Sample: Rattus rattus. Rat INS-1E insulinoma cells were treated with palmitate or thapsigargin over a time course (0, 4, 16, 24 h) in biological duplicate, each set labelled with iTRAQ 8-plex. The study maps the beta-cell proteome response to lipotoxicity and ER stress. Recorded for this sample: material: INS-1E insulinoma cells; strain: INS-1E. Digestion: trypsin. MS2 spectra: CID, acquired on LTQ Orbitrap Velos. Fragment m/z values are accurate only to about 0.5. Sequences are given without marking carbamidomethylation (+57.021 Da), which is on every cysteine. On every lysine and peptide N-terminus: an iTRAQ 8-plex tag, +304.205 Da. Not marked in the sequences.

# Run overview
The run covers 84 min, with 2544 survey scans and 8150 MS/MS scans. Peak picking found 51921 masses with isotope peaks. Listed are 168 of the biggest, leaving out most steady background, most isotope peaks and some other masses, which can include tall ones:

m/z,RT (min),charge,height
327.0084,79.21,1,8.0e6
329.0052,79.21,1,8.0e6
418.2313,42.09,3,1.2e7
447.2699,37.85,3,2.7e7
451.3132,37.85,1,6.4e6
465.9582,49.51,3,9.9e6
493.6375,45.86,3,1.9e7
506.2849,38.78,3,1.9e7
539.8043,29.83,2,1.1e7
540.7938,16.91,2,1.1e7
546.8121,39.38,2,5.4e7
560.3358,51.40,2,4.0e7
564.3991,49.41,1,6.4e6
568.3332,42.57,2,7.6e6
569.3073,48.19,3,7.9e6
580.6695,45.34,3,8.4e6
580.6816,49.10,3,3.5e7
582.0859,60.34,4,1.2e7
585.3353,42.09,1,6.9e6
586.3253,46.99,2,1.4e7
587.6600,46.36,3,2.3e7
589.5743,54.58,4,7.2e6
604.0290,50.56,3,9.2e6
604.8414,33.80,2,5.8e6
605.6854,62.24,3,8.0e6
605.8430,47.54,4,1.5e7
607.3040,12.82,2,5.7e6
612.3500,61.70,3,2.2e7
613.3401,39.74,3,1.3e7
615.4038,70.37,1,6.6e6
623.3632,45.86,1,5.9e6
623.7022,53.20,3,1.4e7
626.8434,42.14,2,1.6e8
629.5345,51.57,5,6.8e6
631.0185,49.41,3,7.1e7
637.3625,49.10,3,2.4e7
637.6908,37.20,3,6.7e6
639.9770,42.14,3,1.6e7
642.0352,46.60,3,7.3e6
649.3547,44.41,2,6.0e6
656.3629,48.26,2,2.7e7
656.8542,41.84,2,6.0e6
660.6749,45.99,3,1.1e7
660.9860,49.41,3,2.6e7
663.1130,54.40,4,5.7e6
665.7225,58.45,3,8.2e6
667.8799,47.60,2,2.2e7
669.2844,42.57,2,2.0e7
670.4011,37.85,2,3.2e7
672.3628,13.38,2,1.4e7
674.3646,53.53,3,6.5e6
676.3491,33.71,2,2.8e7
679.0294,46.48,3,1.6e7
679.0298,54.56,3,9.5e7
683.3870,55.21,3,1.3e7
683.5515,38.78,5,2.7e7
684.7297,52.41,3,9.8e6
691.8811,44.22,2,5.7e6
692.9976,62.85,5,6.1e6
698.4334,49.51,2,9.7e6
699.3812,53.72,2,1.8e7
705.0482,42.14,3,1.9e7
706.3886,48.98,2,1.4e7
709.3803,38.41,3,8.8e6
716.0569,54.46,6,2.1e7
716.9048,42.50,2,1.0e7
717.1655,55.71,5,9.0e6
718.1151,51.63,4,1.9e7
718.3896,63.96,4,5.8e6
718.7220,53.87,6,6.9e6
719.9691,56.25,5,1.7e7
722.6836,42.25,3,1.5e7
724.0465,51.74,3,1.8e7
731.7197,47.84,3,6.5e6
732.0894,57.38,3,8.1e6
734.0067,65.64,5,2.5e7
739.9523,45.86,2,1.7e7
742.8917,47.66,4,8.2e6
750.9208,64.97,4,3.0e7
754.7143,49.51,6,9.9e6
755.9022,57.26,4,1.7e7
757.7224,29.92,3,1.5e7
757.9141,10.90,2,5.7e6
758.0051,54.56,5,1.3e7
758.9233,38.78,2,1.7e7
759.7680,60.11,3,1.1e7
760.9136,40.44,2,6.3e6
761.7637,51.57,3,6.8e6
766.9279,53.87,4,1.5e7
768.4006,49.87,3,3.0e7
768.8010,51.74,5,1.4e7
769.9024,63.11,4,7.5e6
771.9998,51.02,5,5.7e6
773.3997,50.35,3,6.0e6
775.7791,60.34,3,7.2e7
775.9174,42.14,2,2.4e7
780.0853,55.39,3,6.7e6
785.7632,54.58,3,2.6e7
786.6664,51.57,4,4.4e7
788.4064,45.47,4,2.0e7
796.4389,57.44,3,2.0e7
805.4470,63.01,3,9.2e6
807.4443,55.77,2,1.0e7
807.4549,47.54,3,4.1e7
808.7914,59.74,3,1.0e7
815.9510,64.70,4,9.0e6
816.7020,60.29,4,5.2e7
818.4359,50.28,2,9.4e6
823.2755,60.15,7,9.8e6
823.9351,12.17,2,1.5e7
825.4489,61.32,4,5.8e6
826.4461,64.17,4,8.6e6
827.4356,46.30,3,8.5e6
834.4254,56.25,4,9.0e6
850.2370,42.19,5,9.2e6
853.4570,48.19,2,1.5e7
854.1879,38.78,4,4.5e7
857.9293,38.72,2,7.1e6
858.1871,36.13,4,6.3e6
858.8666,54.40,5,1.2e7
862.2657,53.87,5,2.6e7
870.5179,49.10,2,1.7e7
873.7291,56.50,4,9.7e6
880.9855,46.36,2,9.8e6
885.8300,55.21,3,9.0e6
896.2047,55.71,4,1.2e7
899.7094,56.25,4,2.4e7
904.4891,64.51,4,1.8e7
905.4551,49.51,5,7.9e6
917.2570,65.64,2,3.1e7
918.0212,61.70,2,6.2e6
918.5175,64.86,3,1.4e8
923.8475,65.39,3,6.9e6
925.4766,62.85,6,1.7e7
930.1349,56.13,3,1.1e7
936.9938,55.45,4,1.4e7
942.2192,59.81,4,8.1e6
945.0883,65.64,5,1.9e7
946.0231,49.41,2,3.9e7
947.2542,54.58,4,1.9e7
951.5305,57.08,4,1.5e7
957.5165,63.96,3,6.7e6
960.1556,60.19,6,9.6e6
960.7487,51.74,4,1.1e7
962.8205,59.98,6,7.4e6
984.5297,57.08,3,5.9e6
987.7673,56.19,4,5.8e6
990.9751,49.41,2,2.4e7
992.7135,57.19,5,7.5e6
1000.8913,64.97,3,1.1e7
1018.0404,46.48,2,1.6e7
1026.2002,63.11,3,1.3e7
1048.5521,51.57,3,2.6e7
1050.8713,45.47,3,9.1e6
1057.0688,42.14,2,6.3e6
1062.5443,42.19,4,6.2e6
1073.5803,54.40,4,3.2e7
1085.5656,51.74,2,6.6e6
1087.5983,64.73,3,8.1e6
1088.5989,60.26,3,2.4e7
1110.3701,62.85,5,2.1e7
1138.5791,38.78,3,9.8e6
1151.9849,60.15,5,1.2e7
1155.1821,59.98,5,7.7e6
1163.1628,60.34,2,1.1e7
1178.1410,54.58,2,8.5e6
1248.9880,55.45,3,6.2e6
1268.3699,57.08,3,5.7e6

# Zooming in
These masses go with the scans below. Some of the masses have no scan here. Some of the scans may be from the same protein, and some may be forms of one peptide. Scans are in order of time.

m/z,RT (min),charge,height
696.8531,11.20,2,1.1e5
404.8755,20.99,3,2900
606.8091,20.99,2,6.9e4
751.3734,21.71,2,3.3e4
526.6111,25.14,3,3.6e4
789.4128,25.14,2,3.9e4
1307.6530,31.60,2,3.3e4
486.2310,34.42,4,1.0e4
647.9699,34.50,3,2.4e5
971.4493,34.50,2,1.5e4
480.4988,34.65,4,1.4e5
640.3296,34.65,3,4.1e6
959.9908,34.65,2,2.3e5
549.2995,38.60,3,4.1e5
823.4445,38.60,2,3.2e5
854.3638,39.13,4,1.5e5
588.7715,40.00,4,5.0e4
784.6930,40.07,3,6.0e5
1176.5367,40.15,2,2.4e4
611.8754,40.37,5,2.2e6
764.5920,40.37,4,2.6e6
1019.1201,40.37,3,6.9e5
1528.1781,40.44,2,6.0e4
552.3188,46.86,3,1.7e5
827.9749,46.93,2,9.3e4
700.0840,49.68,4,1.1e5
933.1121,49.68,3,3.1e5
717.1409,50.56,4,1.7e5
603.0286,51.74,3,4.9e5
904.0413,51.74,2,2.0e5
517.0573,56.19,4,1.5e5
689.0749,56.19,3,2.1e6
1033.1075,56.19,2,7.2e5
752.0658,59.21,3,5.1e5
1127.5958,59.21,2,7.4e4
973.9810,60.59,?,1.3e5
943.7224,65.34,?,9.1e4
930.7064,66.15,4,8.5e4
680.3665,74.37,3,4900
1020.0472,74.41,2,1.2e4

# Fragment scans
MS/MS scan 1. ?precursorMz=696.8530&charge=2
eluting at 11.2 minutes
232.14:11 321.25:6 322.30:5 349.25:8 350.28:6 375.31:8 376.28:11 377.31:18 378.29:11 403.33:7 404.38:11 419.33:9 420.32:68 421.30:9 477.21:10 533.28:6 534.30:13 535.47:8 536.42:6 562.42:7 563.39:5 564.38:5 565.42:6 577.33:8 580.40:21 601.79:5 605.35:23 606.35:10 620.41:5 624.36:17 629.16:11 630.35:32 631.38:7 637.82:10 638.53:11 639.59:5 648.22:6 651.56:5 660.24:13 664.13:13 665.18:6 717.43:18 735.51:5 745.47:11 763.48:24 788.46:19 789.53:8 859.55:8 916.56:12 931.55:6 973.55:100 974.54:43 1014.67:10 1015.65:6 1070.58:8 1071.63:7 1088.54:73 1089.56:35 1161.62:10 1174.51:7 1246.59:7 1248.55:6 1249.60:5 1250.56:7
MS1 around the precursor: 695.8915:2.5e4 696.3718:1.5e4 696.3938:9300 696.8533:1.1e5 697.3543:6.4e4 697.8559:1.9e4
Matched peaks:
  232.14 y2+
  533.28 y5+
  630.35 y6+
  717.43 y7+
  788.46 y8+
  859.55 y9+
  916.56 y10+
  973.55 y11+
  420.32 b1+
  477.21 b2+
  534.30 b3+
  605.35 b4+
  763.48 b6+
  931.55 b8+
  1161.62 b10+
  745.47 b6-H2O+
  1014.67 b9-H2O+
  577.33 a4+
  735.51 a6+
  421.30 b1+ 13C
  606.35 b4+ 13C
  631.38 y6+ 13C
  789.53 y8+ 13C
  974.54 y11+ 13C
  1015.65 b9-H2O+ 13C
Call: DGGAASPATEGR (prob. 99%)

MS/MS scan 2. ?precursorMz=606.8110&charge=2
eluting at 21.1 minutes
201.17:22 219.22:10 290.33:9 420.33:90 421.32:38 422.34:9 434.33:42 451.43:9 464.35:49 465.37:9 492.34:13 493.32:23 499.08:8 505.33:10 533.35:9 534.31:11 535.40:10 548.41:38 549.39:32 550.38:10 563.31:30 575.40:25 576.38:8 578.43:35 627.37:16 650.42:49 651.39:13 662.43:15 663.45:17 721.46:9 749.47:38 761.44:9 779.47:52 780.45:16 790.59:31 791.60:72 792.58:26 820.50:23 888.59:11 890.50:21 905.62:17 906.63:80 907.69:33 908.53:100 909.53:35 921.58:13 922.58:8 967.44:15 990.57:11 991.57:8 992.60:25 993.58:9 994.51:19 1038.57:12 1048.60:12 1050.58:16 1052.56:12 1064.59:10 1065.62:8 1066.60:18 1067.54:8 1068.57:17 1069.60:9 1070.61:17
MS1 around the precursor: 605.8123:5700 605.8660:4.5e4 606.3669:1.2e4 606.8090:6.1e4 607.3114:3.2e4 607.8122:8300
Matched peaks:
  464.35 y4+
  650.42 y6+
  779.47 y7+
  434.33 b1+
  563.31 b2+
  749.47 b4+
  820.50 b5+
  967.44 b6+
  1038.57 b7+
  575.40 y5-H2O+
  761.44 y7-H2O+
  721.46 a4+
  465.37 y4+ 13C
  651.39 y6+ 13C
  780.45 y7+ 13C
Call: EEGEAFAR (prob. 85%)

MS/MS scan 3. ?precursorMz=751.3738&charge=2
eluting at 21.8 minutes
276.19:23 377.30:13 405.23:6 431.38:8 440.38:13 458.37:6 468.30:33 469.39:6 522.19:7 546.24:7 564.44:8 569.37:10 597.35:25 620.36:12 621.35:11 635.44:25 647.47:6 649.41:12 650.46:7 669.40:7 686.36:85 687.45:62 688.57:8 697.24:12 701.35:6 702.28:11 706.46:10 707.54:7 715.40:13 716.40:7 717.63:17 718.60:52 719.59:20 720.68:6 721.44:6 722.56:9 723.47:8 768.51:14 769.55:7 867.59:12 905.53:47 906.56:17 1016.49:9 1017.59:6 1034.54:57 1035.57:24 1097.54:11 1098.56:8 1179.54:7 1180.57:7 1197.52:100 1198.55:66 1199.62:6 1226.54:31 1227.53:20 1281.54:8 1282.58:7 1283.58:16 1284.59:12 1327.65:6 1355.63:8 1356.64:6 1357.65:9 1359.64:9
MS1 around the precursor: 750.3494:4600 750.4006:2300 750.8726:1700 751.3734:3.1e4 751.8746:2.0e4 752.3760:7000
Matched peaks:
  276.19 y2+
  405.23 y3+
  635.44 y5+
  905.53 y8+
  1034.54 y9+
  468.30 b1+
  597.35 b2+
  768.51 b4+
  867.59 b5+
  1097.54 b7+
  1226.54 b8+
  1327.65 b9+
  1016.49 y9-H2O+
  440.38 a1+
  569.37 a2+
  469.39 b1+ 13C
  769.55 b4+ 13C
  906.56 y8+ 13C
  1035.57 y9+ 13C
  1098.56 b7+ 13C
  1227.53 b8+ 13C
Call: YEGNVTEETR (prob. 99%)

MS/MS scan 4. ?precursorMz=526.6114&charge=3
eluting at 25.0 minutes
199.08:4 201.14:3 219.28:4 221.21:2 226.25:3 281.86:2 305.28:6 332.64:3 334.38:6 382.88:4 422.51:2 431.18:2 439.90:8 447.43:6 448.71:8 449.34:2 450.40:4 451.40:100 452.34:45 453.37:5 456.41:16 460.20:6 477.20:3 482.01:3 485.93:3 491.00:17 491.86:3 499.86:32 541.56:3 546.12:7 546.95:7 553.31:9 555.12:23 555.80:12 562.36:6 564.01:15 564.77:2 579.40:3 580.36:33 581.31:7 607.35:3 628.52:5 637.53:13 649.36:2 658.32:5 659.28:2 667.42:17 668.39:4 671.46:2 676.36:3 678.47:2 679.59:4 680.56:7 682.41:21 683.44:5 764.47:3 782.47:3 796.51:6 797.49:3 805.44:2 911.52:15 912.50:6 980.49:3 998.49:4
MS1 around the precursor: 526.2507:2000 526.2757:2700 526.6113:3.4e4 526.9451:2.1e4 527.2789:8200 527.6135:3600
Matched peaks:
  451.40 y1+
  580.36 y2+
  667.42 y3+
  782.47 y4+
  564.01 y7++
  553.31 b2+
  682.41 b3+
  796.51 b4+
  911.52 b5+
  456.41 b5++
  998.49 b6+
  499.86 b6++
  562.36 y2-H2O+
  980.49 b6-H2O+
  491.00 b6-H2O++
  581.31 y2+ 13C
  668.39 y3+ 13C
  683.44 b3+ 13C
  797.49 b4+ 13C
  912.50 b5+ 13C
Call: FTENDSEK (prob. 99%)

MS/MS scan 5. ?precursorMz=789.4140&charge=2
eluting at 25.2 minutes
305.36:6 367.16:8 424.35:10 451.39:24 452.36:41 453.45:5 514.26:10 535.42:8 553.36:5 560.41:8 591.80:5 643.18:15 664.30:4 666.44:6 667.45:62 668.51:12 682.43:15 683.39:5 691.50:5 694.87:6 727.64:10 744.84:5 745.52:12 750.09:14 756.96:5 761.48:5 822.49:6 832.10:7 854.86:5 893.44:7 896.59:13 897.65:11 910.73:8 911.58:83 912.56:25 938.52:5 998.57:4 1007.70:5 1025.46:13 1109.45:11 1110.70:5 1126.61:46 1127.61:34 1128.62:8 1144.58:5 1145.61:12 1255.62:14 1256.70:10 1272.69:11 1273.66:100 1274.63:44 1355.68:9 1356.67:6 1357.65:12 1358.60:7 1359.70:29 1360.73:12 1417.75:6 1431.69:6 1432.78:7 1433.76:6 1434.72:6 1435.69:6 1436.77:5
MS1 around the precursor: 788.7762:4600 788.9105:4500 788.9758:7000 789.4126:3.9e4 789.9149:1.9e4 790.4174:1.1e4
The same neutral mass as scan 4, at another charge and at about the same time. Shared peaks include that scan's b2+, b3+, b5+, b6+, y1+ and y3+.
Matched peaks:
  451.39 y1+
  667.45 y3+
  896.59 y5+
  1025.46 y6+
  1126.61 y7+
  452.36 b1+
  553.36 b2+
  682.43 b3+
  911.58 b5+
  998.57 b6+
  1007.70 y6-H2O+
  535.42 b2-H2O+
  664.30 b3-H2O+
  893.44 b5-H2O+
  424.35 a1+
  453.45 b1+ 13C
  668.51 y3+ 13C
  683.39 b3+ 13C
  912.56 b5+ 13C
Call: FTENDSEK (prob. 99%)

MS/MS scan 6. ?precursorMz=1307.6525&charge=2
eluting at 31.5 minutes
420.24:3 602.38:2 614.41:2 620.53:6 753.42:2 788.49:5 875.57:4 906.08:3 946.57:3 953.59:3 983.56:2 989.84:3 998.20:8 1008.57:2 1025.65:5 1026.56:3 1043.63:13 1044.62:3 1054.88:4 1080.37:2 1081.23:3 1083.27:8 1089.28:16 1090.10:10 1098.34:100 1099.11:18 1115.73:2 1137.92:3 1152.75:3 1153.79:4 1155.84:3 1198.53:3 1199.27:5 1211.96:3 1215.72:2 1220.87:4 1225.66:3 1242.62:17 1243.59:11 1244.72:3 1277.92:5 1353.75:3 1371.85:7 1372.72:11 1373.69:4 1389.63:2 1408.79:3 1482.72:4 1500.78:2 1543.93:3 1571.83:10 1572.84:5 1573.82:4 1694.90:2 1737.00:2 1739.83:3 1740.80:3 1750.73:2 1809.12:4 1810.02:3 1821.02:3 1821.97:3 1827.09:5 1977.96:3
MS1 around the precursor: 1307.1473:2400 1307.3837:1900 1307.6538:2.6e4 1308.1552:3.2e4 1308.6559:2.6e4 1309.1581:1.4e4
Matched peaks:
  788.49 y7+
  875.57 y8+
  946.57 y9+
  1043.63 y10+
  1242.62 y12+
  1371.85 y13+
  1500.78 y14+
  906.08 y17++
  998.20 y19++
  1054.88 y20++
  1098.34 y21++
  420.24 b1+
  620.53 b3+
  1372.72 b10+
  1571.83 b12+
  1739.83 b14+
  1827.09 b15+
  1025.65 y10-H2O+
  1153.79 y11-H2O+
  1353.75 y13-H2O+
  1482.72 y14-H2O+
  1737.00 y16-NH3+
  1977.96 y19-NH3+
  1089.28 y21-H2O++
  602.38 b3-H2O+
  1809.12 b15-H2O+
  1215.72 a9+
  1543.93 a12+
  1044.62 y10+ 13C
  1373.69 b10+ 13C
  1572.84 b12+ 13C
  1740.80 b14+ 13C
Call: DSLPSGPREEAQPASPSSVQDR (prob. 99%)

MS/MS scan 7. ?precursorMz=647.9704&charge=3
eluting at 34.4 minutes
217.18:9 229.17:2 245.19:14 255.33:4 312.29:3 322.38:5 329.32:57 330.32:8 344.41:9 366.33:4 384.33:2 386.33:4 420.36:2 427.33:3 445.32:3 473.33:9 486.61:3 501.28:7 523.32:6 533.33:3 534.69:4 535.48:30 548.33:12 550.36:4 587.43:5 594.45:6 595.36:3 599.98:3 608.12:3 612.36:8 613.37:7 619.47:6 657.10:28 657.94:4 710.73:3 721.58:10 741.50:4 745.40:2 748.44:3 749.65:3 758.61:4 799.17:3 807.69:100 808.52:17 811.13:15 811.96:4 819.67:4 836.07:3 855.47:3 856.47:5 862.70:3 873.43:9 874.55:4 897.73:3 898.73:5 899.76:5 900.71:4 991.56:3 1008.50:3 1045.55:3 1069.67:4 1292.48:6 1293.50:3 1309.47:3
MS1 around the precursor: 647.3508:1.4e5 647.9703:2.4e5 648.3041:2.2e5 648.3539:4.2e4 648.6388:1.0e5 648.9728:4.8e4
Matched peaks:
  329.32 y3+
  501.28 y5+
  745.40 y7+
  873.43 y8+
  1045.55 y10+
  594.45 b2+
  741.50 b3+
  1069.67 b6+
  535.48 b6++
  657.10 b8++
  721.58 b9++
  807.69 b11++
  836.07 b12++
  612.36 y6-H2O+
  595.36 b2+ 13C
  874.55 y8+ 13C
Call: W[+31.9898]AFRGDQDEGDGPR (prob. 90%)

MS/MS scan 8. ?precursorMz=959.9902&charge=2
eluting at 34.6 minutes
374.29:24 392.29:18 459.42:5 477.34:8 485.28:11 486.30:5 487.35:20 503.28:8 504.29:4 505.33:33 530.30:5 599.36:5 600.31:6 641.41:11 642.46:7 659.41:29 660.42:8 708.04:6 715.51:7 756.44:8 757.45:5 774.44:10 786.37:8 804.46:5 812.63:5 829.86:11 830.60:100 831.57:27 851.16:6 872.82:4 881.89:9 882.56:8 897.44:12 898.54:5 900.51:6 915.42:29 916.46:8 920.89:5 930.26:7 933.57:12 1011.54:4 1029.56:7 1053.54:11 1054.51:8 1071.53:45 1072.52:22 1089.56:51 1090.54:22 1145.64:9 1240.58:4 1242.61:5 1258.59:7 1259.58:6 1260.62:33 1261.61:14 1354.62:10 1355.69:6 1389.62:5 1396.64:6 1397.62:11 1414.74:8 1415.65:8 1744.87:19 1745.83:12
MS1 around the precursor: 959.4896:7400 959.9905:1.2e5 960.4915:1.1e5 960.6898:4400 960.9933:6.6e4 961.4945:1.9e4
Matched peaks:
  459.42 y3+
  530.30 y4+
  659.41 y5+
  774.44 y6+
  1089.56 y9+
  1414.74 y12+
  708.04 y12++
  392.29 b1+
  505.33 b2+
  715.51 b4+
  830.60 b5+
  1145.64 b8+
  1260.62 b9+
  1389.62 b10+
  1744.87 b13+
  641.41 y5-H2O+
  756.44 y6-H2O+
  1071.53 y9-H2O+
  1396.64 y12-H2O+
  1397.62 y12-NH3+
  487.35 b2-H2O+
  812.63 b5-H2O+
  1242.61 b9-H2O+
  477.34 a2+
  660.42 y5+ 13C
  831.57 b5+ 13C
  1090.54 y9+ 13C
  1261.61 b9+ 13C
  1415.65 y12+ 13C
  1745.83 b13+ 13C
Call: SIPLDEGEDEAQRR (prob. 99%)

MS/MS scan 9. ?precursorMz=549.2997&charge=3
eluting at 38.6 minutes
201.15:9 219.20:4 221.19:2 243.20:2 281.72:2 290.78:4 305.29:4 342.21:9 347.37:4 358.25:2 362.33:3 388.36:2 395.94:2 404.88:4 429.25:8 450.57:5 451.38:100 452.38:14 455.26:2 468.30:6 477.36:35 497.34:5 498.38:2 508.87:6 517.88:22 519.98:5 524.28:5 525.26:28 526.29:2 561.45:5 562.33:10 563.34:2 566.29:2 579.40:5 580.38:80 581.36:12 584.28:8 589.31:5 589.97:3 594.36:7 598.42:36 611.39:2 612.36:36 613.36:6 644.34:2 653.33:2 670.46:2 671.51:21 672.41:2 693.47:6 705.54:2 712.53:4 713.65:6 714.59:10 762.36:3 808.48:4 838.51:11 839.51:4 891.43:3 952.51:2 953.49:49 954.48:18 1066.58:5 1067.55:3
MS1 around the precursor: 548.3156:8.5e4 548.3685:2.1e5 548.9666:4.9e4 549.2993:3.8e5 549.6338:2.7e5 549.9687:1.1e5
Matched peaks:
  451.38 y1+
  580.38 y2+
  290.78 y2++
  693.47 y3+
  808.48 y4+
  404.88 y4++
  517.88 y6++
  561.45 y7++
  362.33 b1+
  525.26 b2+
  612.36 b3+
  838.51 b5+
  953.49 b6+
  477.36 b6++
  1066.58 b7+
  598.42 b8++
  562.33 y2-H2O+
  594.36 b3-H2O+
  468.30 b6-H2O++
  589.31 b8-H2O++
  497.34 a2+
  584.28 a3+
  452.38 y1+ 13C
  526.29 b2+ 13C
  581.36 y2+ 13C
  613.36 b3+ 13C
  839.51 b5+ 13C
  954.48 b6+ 13C
  1067.55 b7+ 13C
Call: GYSPEDLEK (prob. 99%)

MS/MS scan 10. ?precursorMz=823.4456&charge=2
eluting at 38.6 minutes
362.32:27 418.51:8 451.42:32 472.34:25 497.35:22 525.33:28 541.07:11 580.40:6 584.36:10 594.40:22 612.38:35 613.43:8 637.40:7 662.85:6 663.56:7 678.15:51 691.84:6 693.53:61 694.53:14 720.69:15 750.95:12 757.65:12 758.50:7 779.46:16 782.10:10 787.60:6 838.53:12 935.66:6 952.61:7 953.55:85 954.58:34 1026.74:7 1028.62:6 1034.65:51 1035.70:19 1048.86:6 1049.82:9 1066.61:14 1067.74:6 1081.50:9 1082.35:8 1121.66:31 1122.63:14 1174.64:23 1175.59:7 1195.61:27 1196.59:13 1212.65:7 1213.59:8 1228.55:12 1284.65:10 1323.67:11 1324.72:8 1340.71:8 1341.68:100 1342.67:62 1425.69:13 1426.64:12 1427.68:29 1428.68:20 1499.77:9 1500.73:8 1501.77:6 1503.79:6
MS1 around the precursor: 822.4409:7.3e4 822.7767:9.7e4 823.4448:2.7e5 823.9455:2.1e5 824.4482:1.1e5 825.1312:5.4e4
The same neutral mass as scan 9, in a different charge state and at about the same time. The peaks in common include that scan's b2+, b3+, b5+, b6+, b7+, y1+, y2+ and y3+.
Matched peaks:
  451.42 y1+
  580.40 y2+
  693.53 y3+
  1034.65 y6+
  1121.66 y7+
  1284.65 y8+
  362.32 b1+
  525.33 b2+
  612.38 b3+
  838.53 b5+
  953.55 b6+
  1066.61 b7+
  1195.61 b8+
  594.40 b3-H2O+
  935.66 b6-H2O+
  497.35 a2+
  584.36 a3+
  613.43 b3+ 13C
  694.53 y3+ 13C
  954.58 b6+ 13C
  1035.70 y6+ 13C
  1067.74 b7+ 13C
  1122.63 y7+ 13C
  1196.59 b8+ 13C
Call: GYSPEDLEK (prob. 99%)

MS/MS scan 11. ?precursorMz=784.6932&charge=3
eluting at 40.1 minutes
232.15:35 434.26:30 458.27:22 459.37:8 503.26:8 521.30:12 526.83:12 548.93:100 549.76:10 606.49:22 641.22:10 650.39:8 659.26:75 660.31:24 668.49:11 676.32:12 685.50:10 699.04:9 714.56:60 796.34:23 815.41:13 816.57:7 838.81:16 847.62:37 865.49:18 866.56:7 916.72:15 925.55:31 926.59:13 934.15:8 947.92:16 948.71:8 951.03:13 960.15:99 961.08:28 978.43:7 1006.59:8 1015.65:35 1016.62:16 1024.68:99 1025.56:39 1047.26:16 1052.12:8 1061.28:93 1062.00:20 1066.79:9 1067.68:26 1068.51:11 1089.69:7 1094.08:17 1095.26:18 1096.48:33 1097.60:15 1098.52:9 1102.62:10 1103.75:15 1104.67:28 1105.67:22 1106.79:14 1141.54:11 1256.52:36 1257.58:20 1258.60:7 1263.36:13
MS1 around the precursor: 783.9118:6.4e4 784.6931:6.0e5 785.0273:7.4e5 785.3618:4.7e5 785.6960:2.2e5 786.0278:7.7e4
Matched peaks:
  232.15 y2+
  458.27 y4+
  676.32 y5+
  1096.48 y8+
  548.93 y8++
  606.49 y9++
  714.56 y11++
  916.72 y14++
  960.15 y15++
  434.26 b1+
  521.30 b2+
  668.49 b3+
  796.34 b4+
  925.55 b5+
  1141.54 b7+
  1256.52 b8+
  838.81 b11++
  947.92 b12++
  1061.28 b14++
  1089.69 b15++
  659.26 y5-NH3+
  815.41 y6-NH3+
  978.43 y7-NH3+
  951.03 y15-H2O++
  503.26 b2-H2O+
  650.39 b3-H2O+
  1052.12 b14-H2O++
  459.37 y4+ 13C
  660.31 y5-NH3+ 13C
  816.57 y6-NH3+ 13C
  926.59 b5+ 13C
  1097.60 y8+ 13C
  1257.58 b8+ 13C
Call: ESFQESEDTYRW[+31.9898]PEGR (prob. 90%)

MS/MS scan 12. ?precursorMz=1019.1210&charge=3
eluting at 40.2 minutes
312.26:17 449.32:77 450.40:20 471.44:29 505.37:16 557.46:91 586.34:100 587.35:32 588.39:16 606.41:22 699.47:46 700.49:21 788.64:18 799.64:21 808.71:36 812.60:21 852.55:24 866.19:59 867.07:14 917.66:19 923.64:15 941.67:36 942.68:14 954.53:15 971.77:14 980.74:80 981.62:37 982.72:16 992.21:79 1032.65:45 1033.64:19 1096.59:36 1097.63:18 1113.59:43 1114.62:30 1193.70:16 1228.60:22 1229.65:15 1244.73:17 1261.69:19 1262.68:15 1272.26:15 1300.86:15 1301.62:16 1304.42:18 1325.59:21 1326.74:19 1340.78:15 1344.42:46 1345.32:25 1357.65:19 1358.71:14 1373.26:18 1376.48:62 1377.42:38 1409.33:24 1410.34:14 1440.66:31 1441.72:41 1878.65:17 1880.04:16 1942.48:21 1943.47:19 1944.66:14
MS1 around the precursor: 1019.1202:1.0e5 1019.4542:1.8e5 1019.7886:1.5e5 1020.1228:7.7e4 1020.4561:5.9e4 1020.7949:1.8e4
Matched peaks:
  312.26 y2+
  449.32 y3+
  586.34 y4+
  699.47 y5+
  812.60 y6+
  941.67 y7+
  471.44 y7++
  1113.59 y9+
  557.46 y9++
  1228.60 y10+
  1357.65 y11+
  808.71 y13++
  866.19 y14++
  923.64 y15++
  980.74 y16++
  505.37 b2+
  606.41 b3+
  852.55 b5+
  1096.59 b7+
  1325.59 b9+
  1440.66 b10+
  1304.42 b20++
  799.64 y13-H2O++
  1193.70 b8-NH3+
  450.40 y3+ 13C
  587.35 y4+ 13C
  700.49 y5+ 13C
  942.68 y7+ 13C
  1097.63 b7+ 13C
  1114.62 y9+ 13C
  1229.65 y10+ 13C
  1326.74 b9+ 13C
  1358.71 y11+ 13C
Call: SLTM[+15.9949]VEDNDDEEEDGDELLHHHR (prob. 99%)

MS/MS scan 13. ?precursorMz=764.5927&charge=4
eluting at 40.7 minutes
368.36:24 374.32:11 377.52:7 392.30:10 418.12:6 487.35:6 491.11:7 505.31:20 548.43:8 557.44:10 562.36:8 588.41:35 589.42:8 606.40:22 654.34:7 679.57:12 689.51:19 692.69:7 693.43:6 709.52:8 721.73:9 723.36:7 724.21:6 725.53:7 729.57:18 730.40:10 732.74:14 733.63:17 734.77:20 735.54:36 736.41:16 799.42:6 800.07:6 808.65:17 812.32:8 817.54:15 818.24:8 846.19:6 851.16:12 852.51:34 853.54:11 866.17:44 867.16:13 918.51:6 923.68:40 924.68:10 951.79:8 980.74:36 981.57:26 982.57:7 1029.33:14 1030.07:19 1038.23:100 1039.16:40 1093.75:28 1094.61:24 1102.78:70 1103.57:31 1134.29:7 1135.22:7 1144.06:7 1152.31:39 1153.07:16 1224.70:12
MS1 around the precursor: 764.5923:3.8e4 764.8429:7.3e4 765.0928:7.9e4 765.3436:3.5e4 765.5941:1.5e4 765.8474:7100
The same neutral mass as scan 12, at another charge and at about the same time. Shared peaks include that scan's b3+, b5+, y6+, y9++, y13++, y14++, y15++ and y16++.
Matched peaks:
  812.32 y6+
  557.44 y9++
  679.57 y11++
  808.65 y13++
  866.17 y14++
  923.68 y15++
  980.74 y16++
  1038.23 y17++
  1102.78 y18++
  1152.31 y19++
  817.54 y20+++
  851.16 y21+++
  392.30 b1+
  505.31 b2+
  606.40 b3+
  852.51 b5+
  799.42 y13-H2O++
  487.35 b2-H2O+
  588.41 b3-H2O+
  725.53 a4+
  589.42 b3-H2O+ 13C
  853.54 b5+ 13C
Call: SLTM[+15.9949]VEDNDDEEEDGDELLHHHR (prob. 99%)

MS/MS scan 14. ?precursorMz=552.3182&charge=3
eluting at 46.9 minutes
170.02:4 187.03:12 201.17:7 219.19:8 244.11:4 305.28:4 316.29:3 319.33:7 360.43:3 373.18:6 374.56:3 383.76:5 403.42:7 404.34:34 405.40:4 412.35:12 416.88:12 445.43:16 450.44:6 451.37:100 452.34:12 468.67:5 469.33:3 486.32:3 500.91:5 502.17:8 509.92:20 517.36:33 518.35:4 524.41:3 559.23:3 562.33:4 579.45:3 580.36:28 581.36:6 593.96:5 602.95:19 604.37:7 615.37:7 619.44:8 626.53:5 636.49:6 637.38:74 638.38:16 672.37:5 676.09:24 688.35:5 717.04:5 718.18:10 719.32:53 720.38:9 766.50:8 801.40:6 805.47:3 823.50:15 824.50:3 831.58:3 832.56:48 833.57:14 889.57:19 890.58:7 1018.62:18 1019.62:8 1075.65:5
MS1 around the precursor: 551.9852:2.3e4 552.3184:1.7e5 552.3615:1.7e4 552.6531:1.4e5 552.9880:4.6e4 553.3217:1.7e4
Matched peaks:
  451.37 y1+
  580.36 y2+
  637.38 y3+
  319.33 y3++
  766.50 y4+
  383.76 y4++
  823.50 y5+
  412.35 y5++
  626.53 y9++
  404.34 b1+
  517.36 b2+
  604.37 b3+
  719.32 b4+
  832.56 b5+
  416.88 b5++
  889.57 b6+
  445.43 b6++
  1018.62 b7+
  509.92 b7++
  1075.65 b8+
  602.95 b9++
  619.44 y3-H2O+
  805.47 y5-H2O+
  405.40 b1+ 13C
  452.34 y1+ 13C
  518.35 b2+ 13C
  581.36 y2+ 13C
  638.38 y3+ 13C
  720.38 b4+ 13C
  824.50 y5+ 13C
  833.57 b5+ 13C
  890.58 b6+ 13C
  1019.62 b7+ 13C
Call: VLSDLGEGEK (prob. 99%)

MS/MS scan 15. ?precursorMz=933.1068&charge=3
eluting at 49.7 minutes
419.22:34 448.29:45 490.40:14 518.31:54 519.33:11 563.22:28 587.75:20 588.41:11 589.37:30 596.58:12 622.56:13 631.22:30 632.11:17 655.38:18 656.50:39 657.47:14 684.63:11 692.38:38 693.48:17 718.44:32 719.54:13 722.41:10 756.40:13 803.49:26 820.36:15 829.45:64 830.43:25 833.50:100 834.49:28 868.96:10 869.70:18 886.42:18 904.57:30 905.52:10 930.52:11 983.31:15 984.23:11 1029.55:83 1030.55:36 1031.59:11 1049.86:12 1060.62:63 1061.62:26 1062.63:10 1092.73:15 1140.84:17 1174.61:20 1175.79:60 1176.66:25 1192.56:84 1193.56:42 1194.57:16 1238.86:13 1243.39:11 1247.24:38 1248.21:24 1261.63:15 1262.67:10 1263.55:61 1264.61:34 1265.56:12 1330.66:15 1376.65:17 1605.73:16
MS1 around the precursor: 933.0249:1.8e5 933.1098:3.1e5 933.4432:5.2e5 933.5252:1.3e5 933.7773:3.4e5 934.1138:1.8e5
Matched peaks:
  448.29 y3+
  563.22 y4+
  692.38 y5+
  829.45 y6+
  930.52 y7+
  1029.55 y8+
  1192.56 y9+
  1263.55 y10+
  1376.65 y11+
  869.70 y14++
  983.31 y16++
  1140.84 y19++
  419.22 b1+
  518.31 b2+
  589.37 b3+
  718.44 b4+
  833.50 b5+
  1060.62 b7+
  1174.61 b8+
  1261.63 b9+
  1175.79 b18++
  490.40 a2+
  904.57 a6+
  803.49 b12++ or y13-H2O++
  1605.73 b12+ or y13-H2O+
  519.33 b2+ 13C
  693.48 y5+ 13C
  719.54 b4+ 13C
  830.43 y6+ 13C
  834.49 b5+ 13C
  1030.55 y8+ 13C
  1061.62 b7+ 13C
  1193.56 y9+ 13C
  1262.67 b9+ 13C
  1264.61 y10+ 13C
Call: NVAEDVQNSCLAYVTHEDICR (prob. 99%)

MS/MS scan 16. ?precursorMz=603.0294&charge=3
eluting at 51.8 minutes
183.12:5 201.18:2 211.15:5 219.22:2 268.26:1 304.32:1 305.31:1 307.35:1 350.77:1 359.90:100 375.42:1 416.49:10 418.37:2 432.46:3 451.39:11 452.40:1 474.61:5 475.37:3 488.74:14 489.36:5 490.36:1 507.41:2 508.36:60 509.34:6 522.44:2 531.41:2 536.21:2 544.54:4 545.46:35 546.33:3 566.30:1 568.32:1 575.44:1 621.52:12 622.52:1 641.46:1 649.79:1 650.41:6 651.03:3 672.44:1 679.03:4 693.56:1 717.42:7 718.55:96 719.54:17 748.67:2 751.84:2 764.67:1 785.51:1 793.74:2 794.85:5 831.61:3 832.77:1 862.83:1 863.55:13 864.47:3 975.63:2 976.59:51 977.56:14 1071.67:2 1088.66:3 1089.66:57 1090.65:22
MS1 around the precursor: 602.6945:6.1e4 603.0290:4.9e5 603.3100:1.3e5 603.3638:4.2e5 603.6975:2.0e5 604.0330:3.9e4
Matched peaks:
  451.39 y1+
  508.36 y2+
  621.52 y3+
  718.55 y4+
  359.90 y4++
  831.61 y5+
  416.49 y5++
  418.37 b1+
  863.55 b5+
  432.46 b5++
  976.59 b6+
  488.74 b6++
  1089.66 b7+
  545.46 b7++
  650.41 b9++
  679.03 b10++
  452.40 y1+ 13C
  509.34 y2+ 13C
  622.52 y3+ 13C
  719.54 y4+ 13C
  832.77 y5+ 13C
  864.47 b5+ 13C
  977.56 b6+ 13C
  1090.65 b7+ 13C
Call: LQSDDILPLGK (prob. 99%)

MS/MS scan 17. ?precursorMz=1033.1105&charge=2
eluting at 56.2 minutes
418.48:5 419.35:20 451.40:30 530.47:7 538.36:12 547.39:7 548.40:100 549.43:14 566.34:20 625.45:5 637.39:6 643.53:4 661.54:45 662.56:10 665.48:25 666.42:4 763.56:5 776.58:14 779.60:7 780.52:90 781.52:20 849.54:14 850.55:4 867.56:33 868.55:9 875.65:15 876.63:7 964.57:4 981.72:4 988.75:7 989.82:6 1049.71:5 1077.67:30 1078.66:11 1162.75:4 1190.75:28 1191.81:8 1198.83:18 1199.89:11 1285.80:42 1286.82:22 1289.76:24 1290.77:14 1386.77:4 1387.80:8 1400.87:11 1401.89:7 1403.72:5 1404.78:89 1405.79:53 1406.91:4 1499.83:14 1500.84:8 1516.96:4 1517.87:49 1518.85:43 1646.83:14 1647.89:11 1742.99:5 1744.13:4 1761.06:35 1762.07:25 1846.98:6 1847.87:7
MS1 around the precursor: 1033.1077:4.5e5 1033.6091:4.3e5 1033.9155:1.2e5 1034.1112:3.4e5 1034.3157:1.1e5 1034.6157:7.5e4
Matched peaks:
  451.40 y1+
  548.40 y2+
  661.54 y3+
  776.58 y4+
  875.65 y5+
  988.75 y6+
  1198.83 y8+
  1285.80 y9+
  1400.87 y10+
  419.35 b1+
  566.34 b2+
  665.48 b3+
  780.52 b4+
  867.56 b5+
  964.57 b6+
  1077.67 b7+
  1190.75 b8+
  1289.76 b9+
  1404.78 b10+
  1517.87 b11+
  530.47 y2-H2O+
  763.56 b4-NH3+
  849.54 b5-H2O+
  1386.77 b10-H2O+
  1387.80 b10-NH3+
  538.36 a2+
  637.39 a3+
  1049.71 a7+
  1162.75 a8+
  1499.83 y11+ or b11-H2O+
  662.56 y3+ 13C
  666.42 b3+ 13C
  781.52 b4+ 13C
  868.55 b5+ 13C
  876.63 y5+ 13C
  989.82 y6+ 13C
  1078.66 b7+ 13C
  1191.81 b8+ 13C
  1199.89 y8+ 13C
  1286.82 y9+ 13C
  1290.77 b9+ 13C
  1401.89 y10+ 13C
  1405.79 b10+ 13C
  1518.85 b11+ 13C
Call: NFVDSPIIVDIPK (prob. 99%)

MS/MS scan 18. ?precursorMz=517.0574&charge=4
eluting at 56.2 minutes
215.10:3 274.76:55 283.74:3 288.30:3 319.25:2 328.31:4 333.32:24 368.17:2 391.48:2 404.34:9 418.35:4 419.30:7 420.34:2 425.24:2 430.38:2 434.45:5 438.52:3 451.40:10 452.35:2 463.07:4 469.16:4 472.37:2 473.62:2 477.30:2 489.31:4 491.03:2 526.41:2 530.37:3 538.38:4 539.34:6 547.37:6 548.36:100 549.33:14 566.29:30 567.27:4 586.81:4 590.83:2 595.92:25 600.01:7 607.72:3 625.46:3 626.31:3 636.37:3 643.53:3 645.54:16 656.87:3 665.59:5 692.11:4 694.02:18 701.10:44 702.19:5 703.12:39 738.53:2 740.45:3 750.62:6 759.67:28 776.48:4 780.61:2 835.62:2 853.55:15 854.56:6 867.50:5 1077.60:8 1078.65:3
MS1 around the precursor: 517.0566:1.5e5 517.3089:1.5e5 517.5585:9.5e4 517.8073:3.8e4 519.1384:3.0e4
The same neutral mass as scan 17, at another charge and at about the same time. Shared peaks include scan 17's b1+, b2+, b5+, b7+, y1+, y2+ and y4+.
Matched peaks:
  451.40 y1+
  548.36 y2+
  274.76 y2++
  776.48 y4+
  600.01 y8++
  701.10 y10++
  419.30 b1+
  566.29 b2+
  333.32 b3++
  867.50 b5+
  1077.60 b7+
  539.34 b7++
  595.92 b8++
  645.54 b9++
  703.12 b10++
  759.67 b11++
  694.02 b10-H2O++
  538.38 a2+
  420.34 b1+ 13C
  452.35 y1+ 13C
  567.27 b2+ 13C
  1078.65 b7+ 13C
Call: NFVDSPIIVDIPK (prob. 99%)

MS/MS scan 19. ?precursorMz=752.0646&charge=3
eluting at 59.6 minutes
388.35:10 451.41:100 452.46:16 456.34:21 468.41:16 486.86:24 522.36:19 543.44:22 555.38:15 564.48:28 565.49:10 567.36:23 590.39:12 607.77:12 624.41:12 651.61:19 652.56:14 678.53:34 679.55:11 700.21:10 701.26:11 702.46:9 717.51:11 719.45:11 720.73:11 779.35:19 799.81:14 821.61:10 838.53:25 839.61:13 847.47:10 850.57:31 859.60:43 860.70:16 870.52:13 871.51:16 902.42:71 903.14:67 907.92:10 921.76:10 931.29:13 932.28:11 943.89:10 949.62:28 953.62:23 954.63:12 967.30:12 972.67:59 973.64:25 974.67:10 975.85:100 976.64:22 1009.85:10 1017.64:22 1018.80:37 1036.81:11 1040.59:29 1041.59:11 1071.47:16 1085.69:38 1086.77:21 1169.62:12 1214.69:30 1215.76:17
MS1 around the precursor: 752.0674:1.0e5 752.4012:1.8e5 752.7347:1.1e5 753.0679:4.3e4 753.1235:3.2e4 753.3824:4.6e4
Matched peaks:
  451.41 y1+
  564.48 y2+
  678.53 y3+
  838.53 y4+
  953.62 y5+
  1040.59 y6+
  1169.62 y7+
  468.41 b1+
  567.36 b2+
  859.60 b4+
  972.67 b5+
  1085.69 b6+
  543.44 b6++
  1214.69 b7+
  651.61 b8++
  902.42 b12++
  452.46 y1+ 13C
  565.49 y2+ 13C
  679.55 y3+ 13C
  839.61 y4+ 13C
  860.70 b4+ 13C
  973.64 b5+ 13C
  1041.59 y6+ 13C
  1086.77 b6+ 13C
  1215.76 b7+ 13C
Call: YVYELLESDCNLK (prob. 99%)

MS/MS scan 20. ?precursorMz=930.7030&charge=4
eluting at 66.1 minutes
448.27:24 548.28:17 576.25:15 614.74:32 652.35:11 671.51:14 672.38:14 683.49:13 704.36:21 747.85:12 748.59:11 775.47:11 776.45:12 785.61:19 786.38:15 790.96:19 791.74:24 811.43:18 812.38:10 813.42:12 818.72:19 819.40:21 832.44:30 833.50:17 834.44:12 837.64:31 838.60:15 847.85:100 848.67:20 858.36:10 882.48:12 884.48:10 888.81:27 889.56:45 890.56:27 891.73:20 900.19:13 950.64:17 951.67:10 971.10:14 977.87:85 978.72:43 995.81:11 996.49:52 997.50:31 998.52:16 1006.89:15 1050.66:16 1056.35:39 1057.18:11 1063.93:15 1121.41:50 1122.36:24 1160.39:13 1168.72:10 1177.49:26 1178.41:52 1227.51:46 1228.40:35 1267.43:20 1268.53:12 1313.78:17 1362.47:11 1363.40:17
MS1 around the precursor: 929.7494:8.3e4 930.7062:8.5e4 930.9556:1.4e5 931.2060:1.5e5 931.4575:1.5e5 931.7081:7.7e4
Matched peaks:
  811.43 y6+
  882.48 y7+
  996.49 y9+
  1267.43 y12+
  576.25 b3+
  704.36 b4+
  775.47 b5+
  790.96 b13++
  847.85 b14++
  977.87 b16++
  1063.93 b18++
  1121.41 b19++
  1177.49 b20++
  1227.51 b21++
  548.28 y10++ or a3+
  812.38 y6+ 13C
  997.50 y9+ 13C
  1268.53 y12+ 13C
Call: SALQAIGVEAHQAIM[+15.9949]IGDDIVGDVGGAQQCGM[+31.9898]R (prob. 85%)

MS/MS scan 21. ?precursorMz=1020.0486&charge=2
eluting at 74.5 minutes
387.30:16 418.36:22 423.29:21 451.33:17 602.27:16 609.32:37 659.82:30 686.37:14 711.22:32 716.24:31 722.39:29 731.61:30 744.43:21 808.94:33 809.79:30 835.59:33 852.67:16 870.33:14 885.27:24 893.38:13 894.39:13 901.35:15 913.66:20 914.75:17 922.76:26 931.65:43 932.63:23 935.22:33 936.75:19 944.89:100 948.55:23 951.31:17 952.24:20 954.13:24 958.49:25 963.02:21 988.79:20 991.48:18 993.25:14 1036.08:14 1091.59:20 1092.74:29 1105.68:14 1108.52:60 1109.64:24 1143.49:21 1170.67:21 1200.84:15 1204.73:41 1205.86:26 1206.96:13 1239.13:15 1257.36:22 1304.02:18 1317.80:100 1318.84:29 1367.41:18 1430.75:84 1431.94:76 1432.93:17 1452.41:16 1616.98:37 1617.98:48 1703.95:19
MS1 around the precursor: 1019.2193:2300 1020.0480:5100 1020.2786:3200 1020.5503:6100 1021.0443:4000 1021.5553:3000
Matched peaks:
  423.29 y4+
  609.32 y6+
  722.39 y7+
  835.59 y8+
  948.55 y9+
  1108.52 y10+
  418.36 b1+
  731.61 b4+
  931.65 b6+
  1091.59 b7+
  1204.73 b8+
  1317.80 b9+
  1616.98 b12+
  1703.95 b13+
  913.66 b6-H2O+
  932.63 b6+ 13C
  1109.64 y10+ 13C
  1205.86 b8+ 13C
  1318.84 b9+ 13C
Call: LALESICLLLGESTTD (prob. 99%)

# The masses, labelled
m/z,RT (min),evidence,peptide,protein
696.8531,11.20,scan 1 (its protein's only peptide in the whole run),DGGAASPATEGR,Clasp1 (rests on one peptide)
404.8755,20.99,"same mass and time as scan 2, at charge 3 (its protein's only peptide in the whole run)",EEGEAFAR,Rab2a (rests on one peptide)
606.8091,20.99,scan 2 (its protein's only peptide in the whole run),EEGEAFAR,Rab2a (rests on one peptide)
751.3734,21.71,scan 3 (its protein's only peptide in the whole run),YEGNVTEETR,Dhx37 (rests on one peptide)
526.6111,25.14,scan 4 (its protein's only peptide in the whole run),FTENDSEK,Ctnnbl1 (rests on one peptide)
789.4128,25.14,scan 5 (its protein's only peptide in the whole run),FTENDSEK,Ctnnbl1 (rests on one peptide)
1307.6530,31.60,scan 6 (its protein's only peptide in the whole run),DSLPSGPREEAQPASPSSVQDR,Mia3 (rests on one peptide)
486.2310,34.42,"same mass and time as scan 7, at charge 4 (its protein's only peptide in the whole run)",W[+31.9898]AFRGDQDEGDGPR,Pnma8b (rests on one peptide)
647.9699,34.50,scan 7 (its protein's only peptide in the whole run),W[+31.9898]AFRGDQDEGDGPR,Pnma8b (rests on one peptide)
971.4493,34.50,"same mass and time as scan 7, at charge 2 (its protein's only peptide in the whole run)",W[+31.9898]AFRGDQDEGDGPR,Pnma8b (rests on one peptide)
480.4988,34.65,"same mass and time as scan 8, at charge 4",SIPLDEGEDEAQRR,a variant or close relative of Dync1h1
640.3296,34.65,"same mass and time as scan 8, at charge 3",SIPLDEGEDEAQRR,a variant or close relative of Dync1h1
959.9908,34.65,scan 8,SIPLDEGEDEAQRR,a variant or close relative of Dync1h1
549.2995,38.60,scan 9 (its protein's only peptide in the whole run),GYSPEDLEK,Gemin6 (rests on one peptide)
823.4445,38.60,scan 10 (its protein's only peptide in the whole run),GYSPEDLEK,Gemin6 (rests on one peptide)
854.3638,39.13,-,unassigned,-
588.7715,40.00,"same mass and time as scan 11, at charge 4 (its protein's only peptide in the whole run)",ESFQESEDTYRW[+31.9898]PEGR,Tut7 (rests on one peptide)
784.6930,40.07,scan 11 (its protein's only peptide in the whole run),ESFQESEDTYRW[+31.9898]PEGR,Tut7 (rests on one peptide)
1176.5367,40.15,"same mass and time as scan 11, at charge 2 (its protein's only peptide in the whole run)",ESFQESEDTYRW[+31.9898]PEGR,Tut7 (rests on one peptide)
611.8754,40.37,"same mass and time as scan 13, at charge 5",SLTM[+15.9949]VEDNDDEEEDGDELLHHHR,Lmna
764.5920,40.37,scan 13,SLTM[+15.9949]VEDNDDEEEDGDELLHHHR,Lmna
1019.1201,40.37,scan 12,SLTM[+15.9949]VEDNDDEEEDGDELLHHHR,Lmna
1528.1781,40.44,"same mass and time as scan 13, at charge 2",SLTM[+15.9949]VEDNDDEEEDGDELLHHHR,Lmna
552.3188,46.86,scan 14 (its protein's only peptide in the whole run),VLSDLGEGEK,Pls1 (rests on one peptide)
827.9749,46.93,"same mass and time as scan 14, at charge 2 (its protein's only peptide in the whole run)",VLSDLGEGEK,Pls1 (rests on one peptide)
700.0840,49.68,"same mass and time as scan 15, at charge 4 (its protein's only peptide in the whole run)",NVAEDVQNSCLAYVTHEDICR,E2f4 (rests on one peptide)
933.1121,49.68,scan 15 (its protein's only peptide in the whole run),NVAEDVQNSCLAYVTHEDICR,E2f4 (rests on one peptide)
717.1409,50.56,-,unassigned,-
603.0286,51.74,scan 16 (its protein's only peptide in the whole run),LQSDDILPLGK,Dhx30 (rests on one peptide)
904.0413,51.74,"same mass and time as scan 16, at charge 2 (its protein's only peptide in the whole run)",LQSDDILPLGK,Dhx30 (rests on one peptide)
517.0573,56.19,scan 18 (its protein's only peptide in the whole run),NFVDSPIIVDIPK,Gba1 (rests on one peptide)
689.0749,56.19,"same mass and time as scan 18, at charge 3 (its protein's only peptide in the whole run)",NFVDSPIIVDIPK,Gba1 (rests on one peptide)
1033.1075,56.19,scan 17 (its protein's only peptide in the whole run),NFVDSPIIVDIPK,Gba1 (rests on one peptide)
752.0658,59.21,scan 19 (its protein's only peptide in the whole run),YVYELLESDCNLK,Arb2a (rests on one peptide)
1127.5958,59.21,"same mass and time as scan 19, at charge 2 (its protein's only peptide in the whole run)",YVYELLESDCNLK,Arb2a (rests on one peptide)
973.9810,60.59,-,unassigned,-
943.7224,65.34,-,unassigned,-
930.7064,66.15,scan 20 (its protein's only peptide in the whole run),SALQAIGVEAHQAIM[+15.9949]IGDDIVGDVGGAQQCGM[+31.9898]R,Lhpp (rests on one peptide)
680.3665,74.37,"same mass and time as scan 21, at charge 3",LALESICLLLGESTTD,Dync1h1
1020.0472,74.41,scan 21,LALESICLLLGESTTD,Dync1h1

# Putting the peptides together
- Scans 8 and 21: 2 peptides of Cytoplasmic dynein 1 heavy chain 1 (Dync1h1, P38650, Rattus norvegicus) or of its close relatives.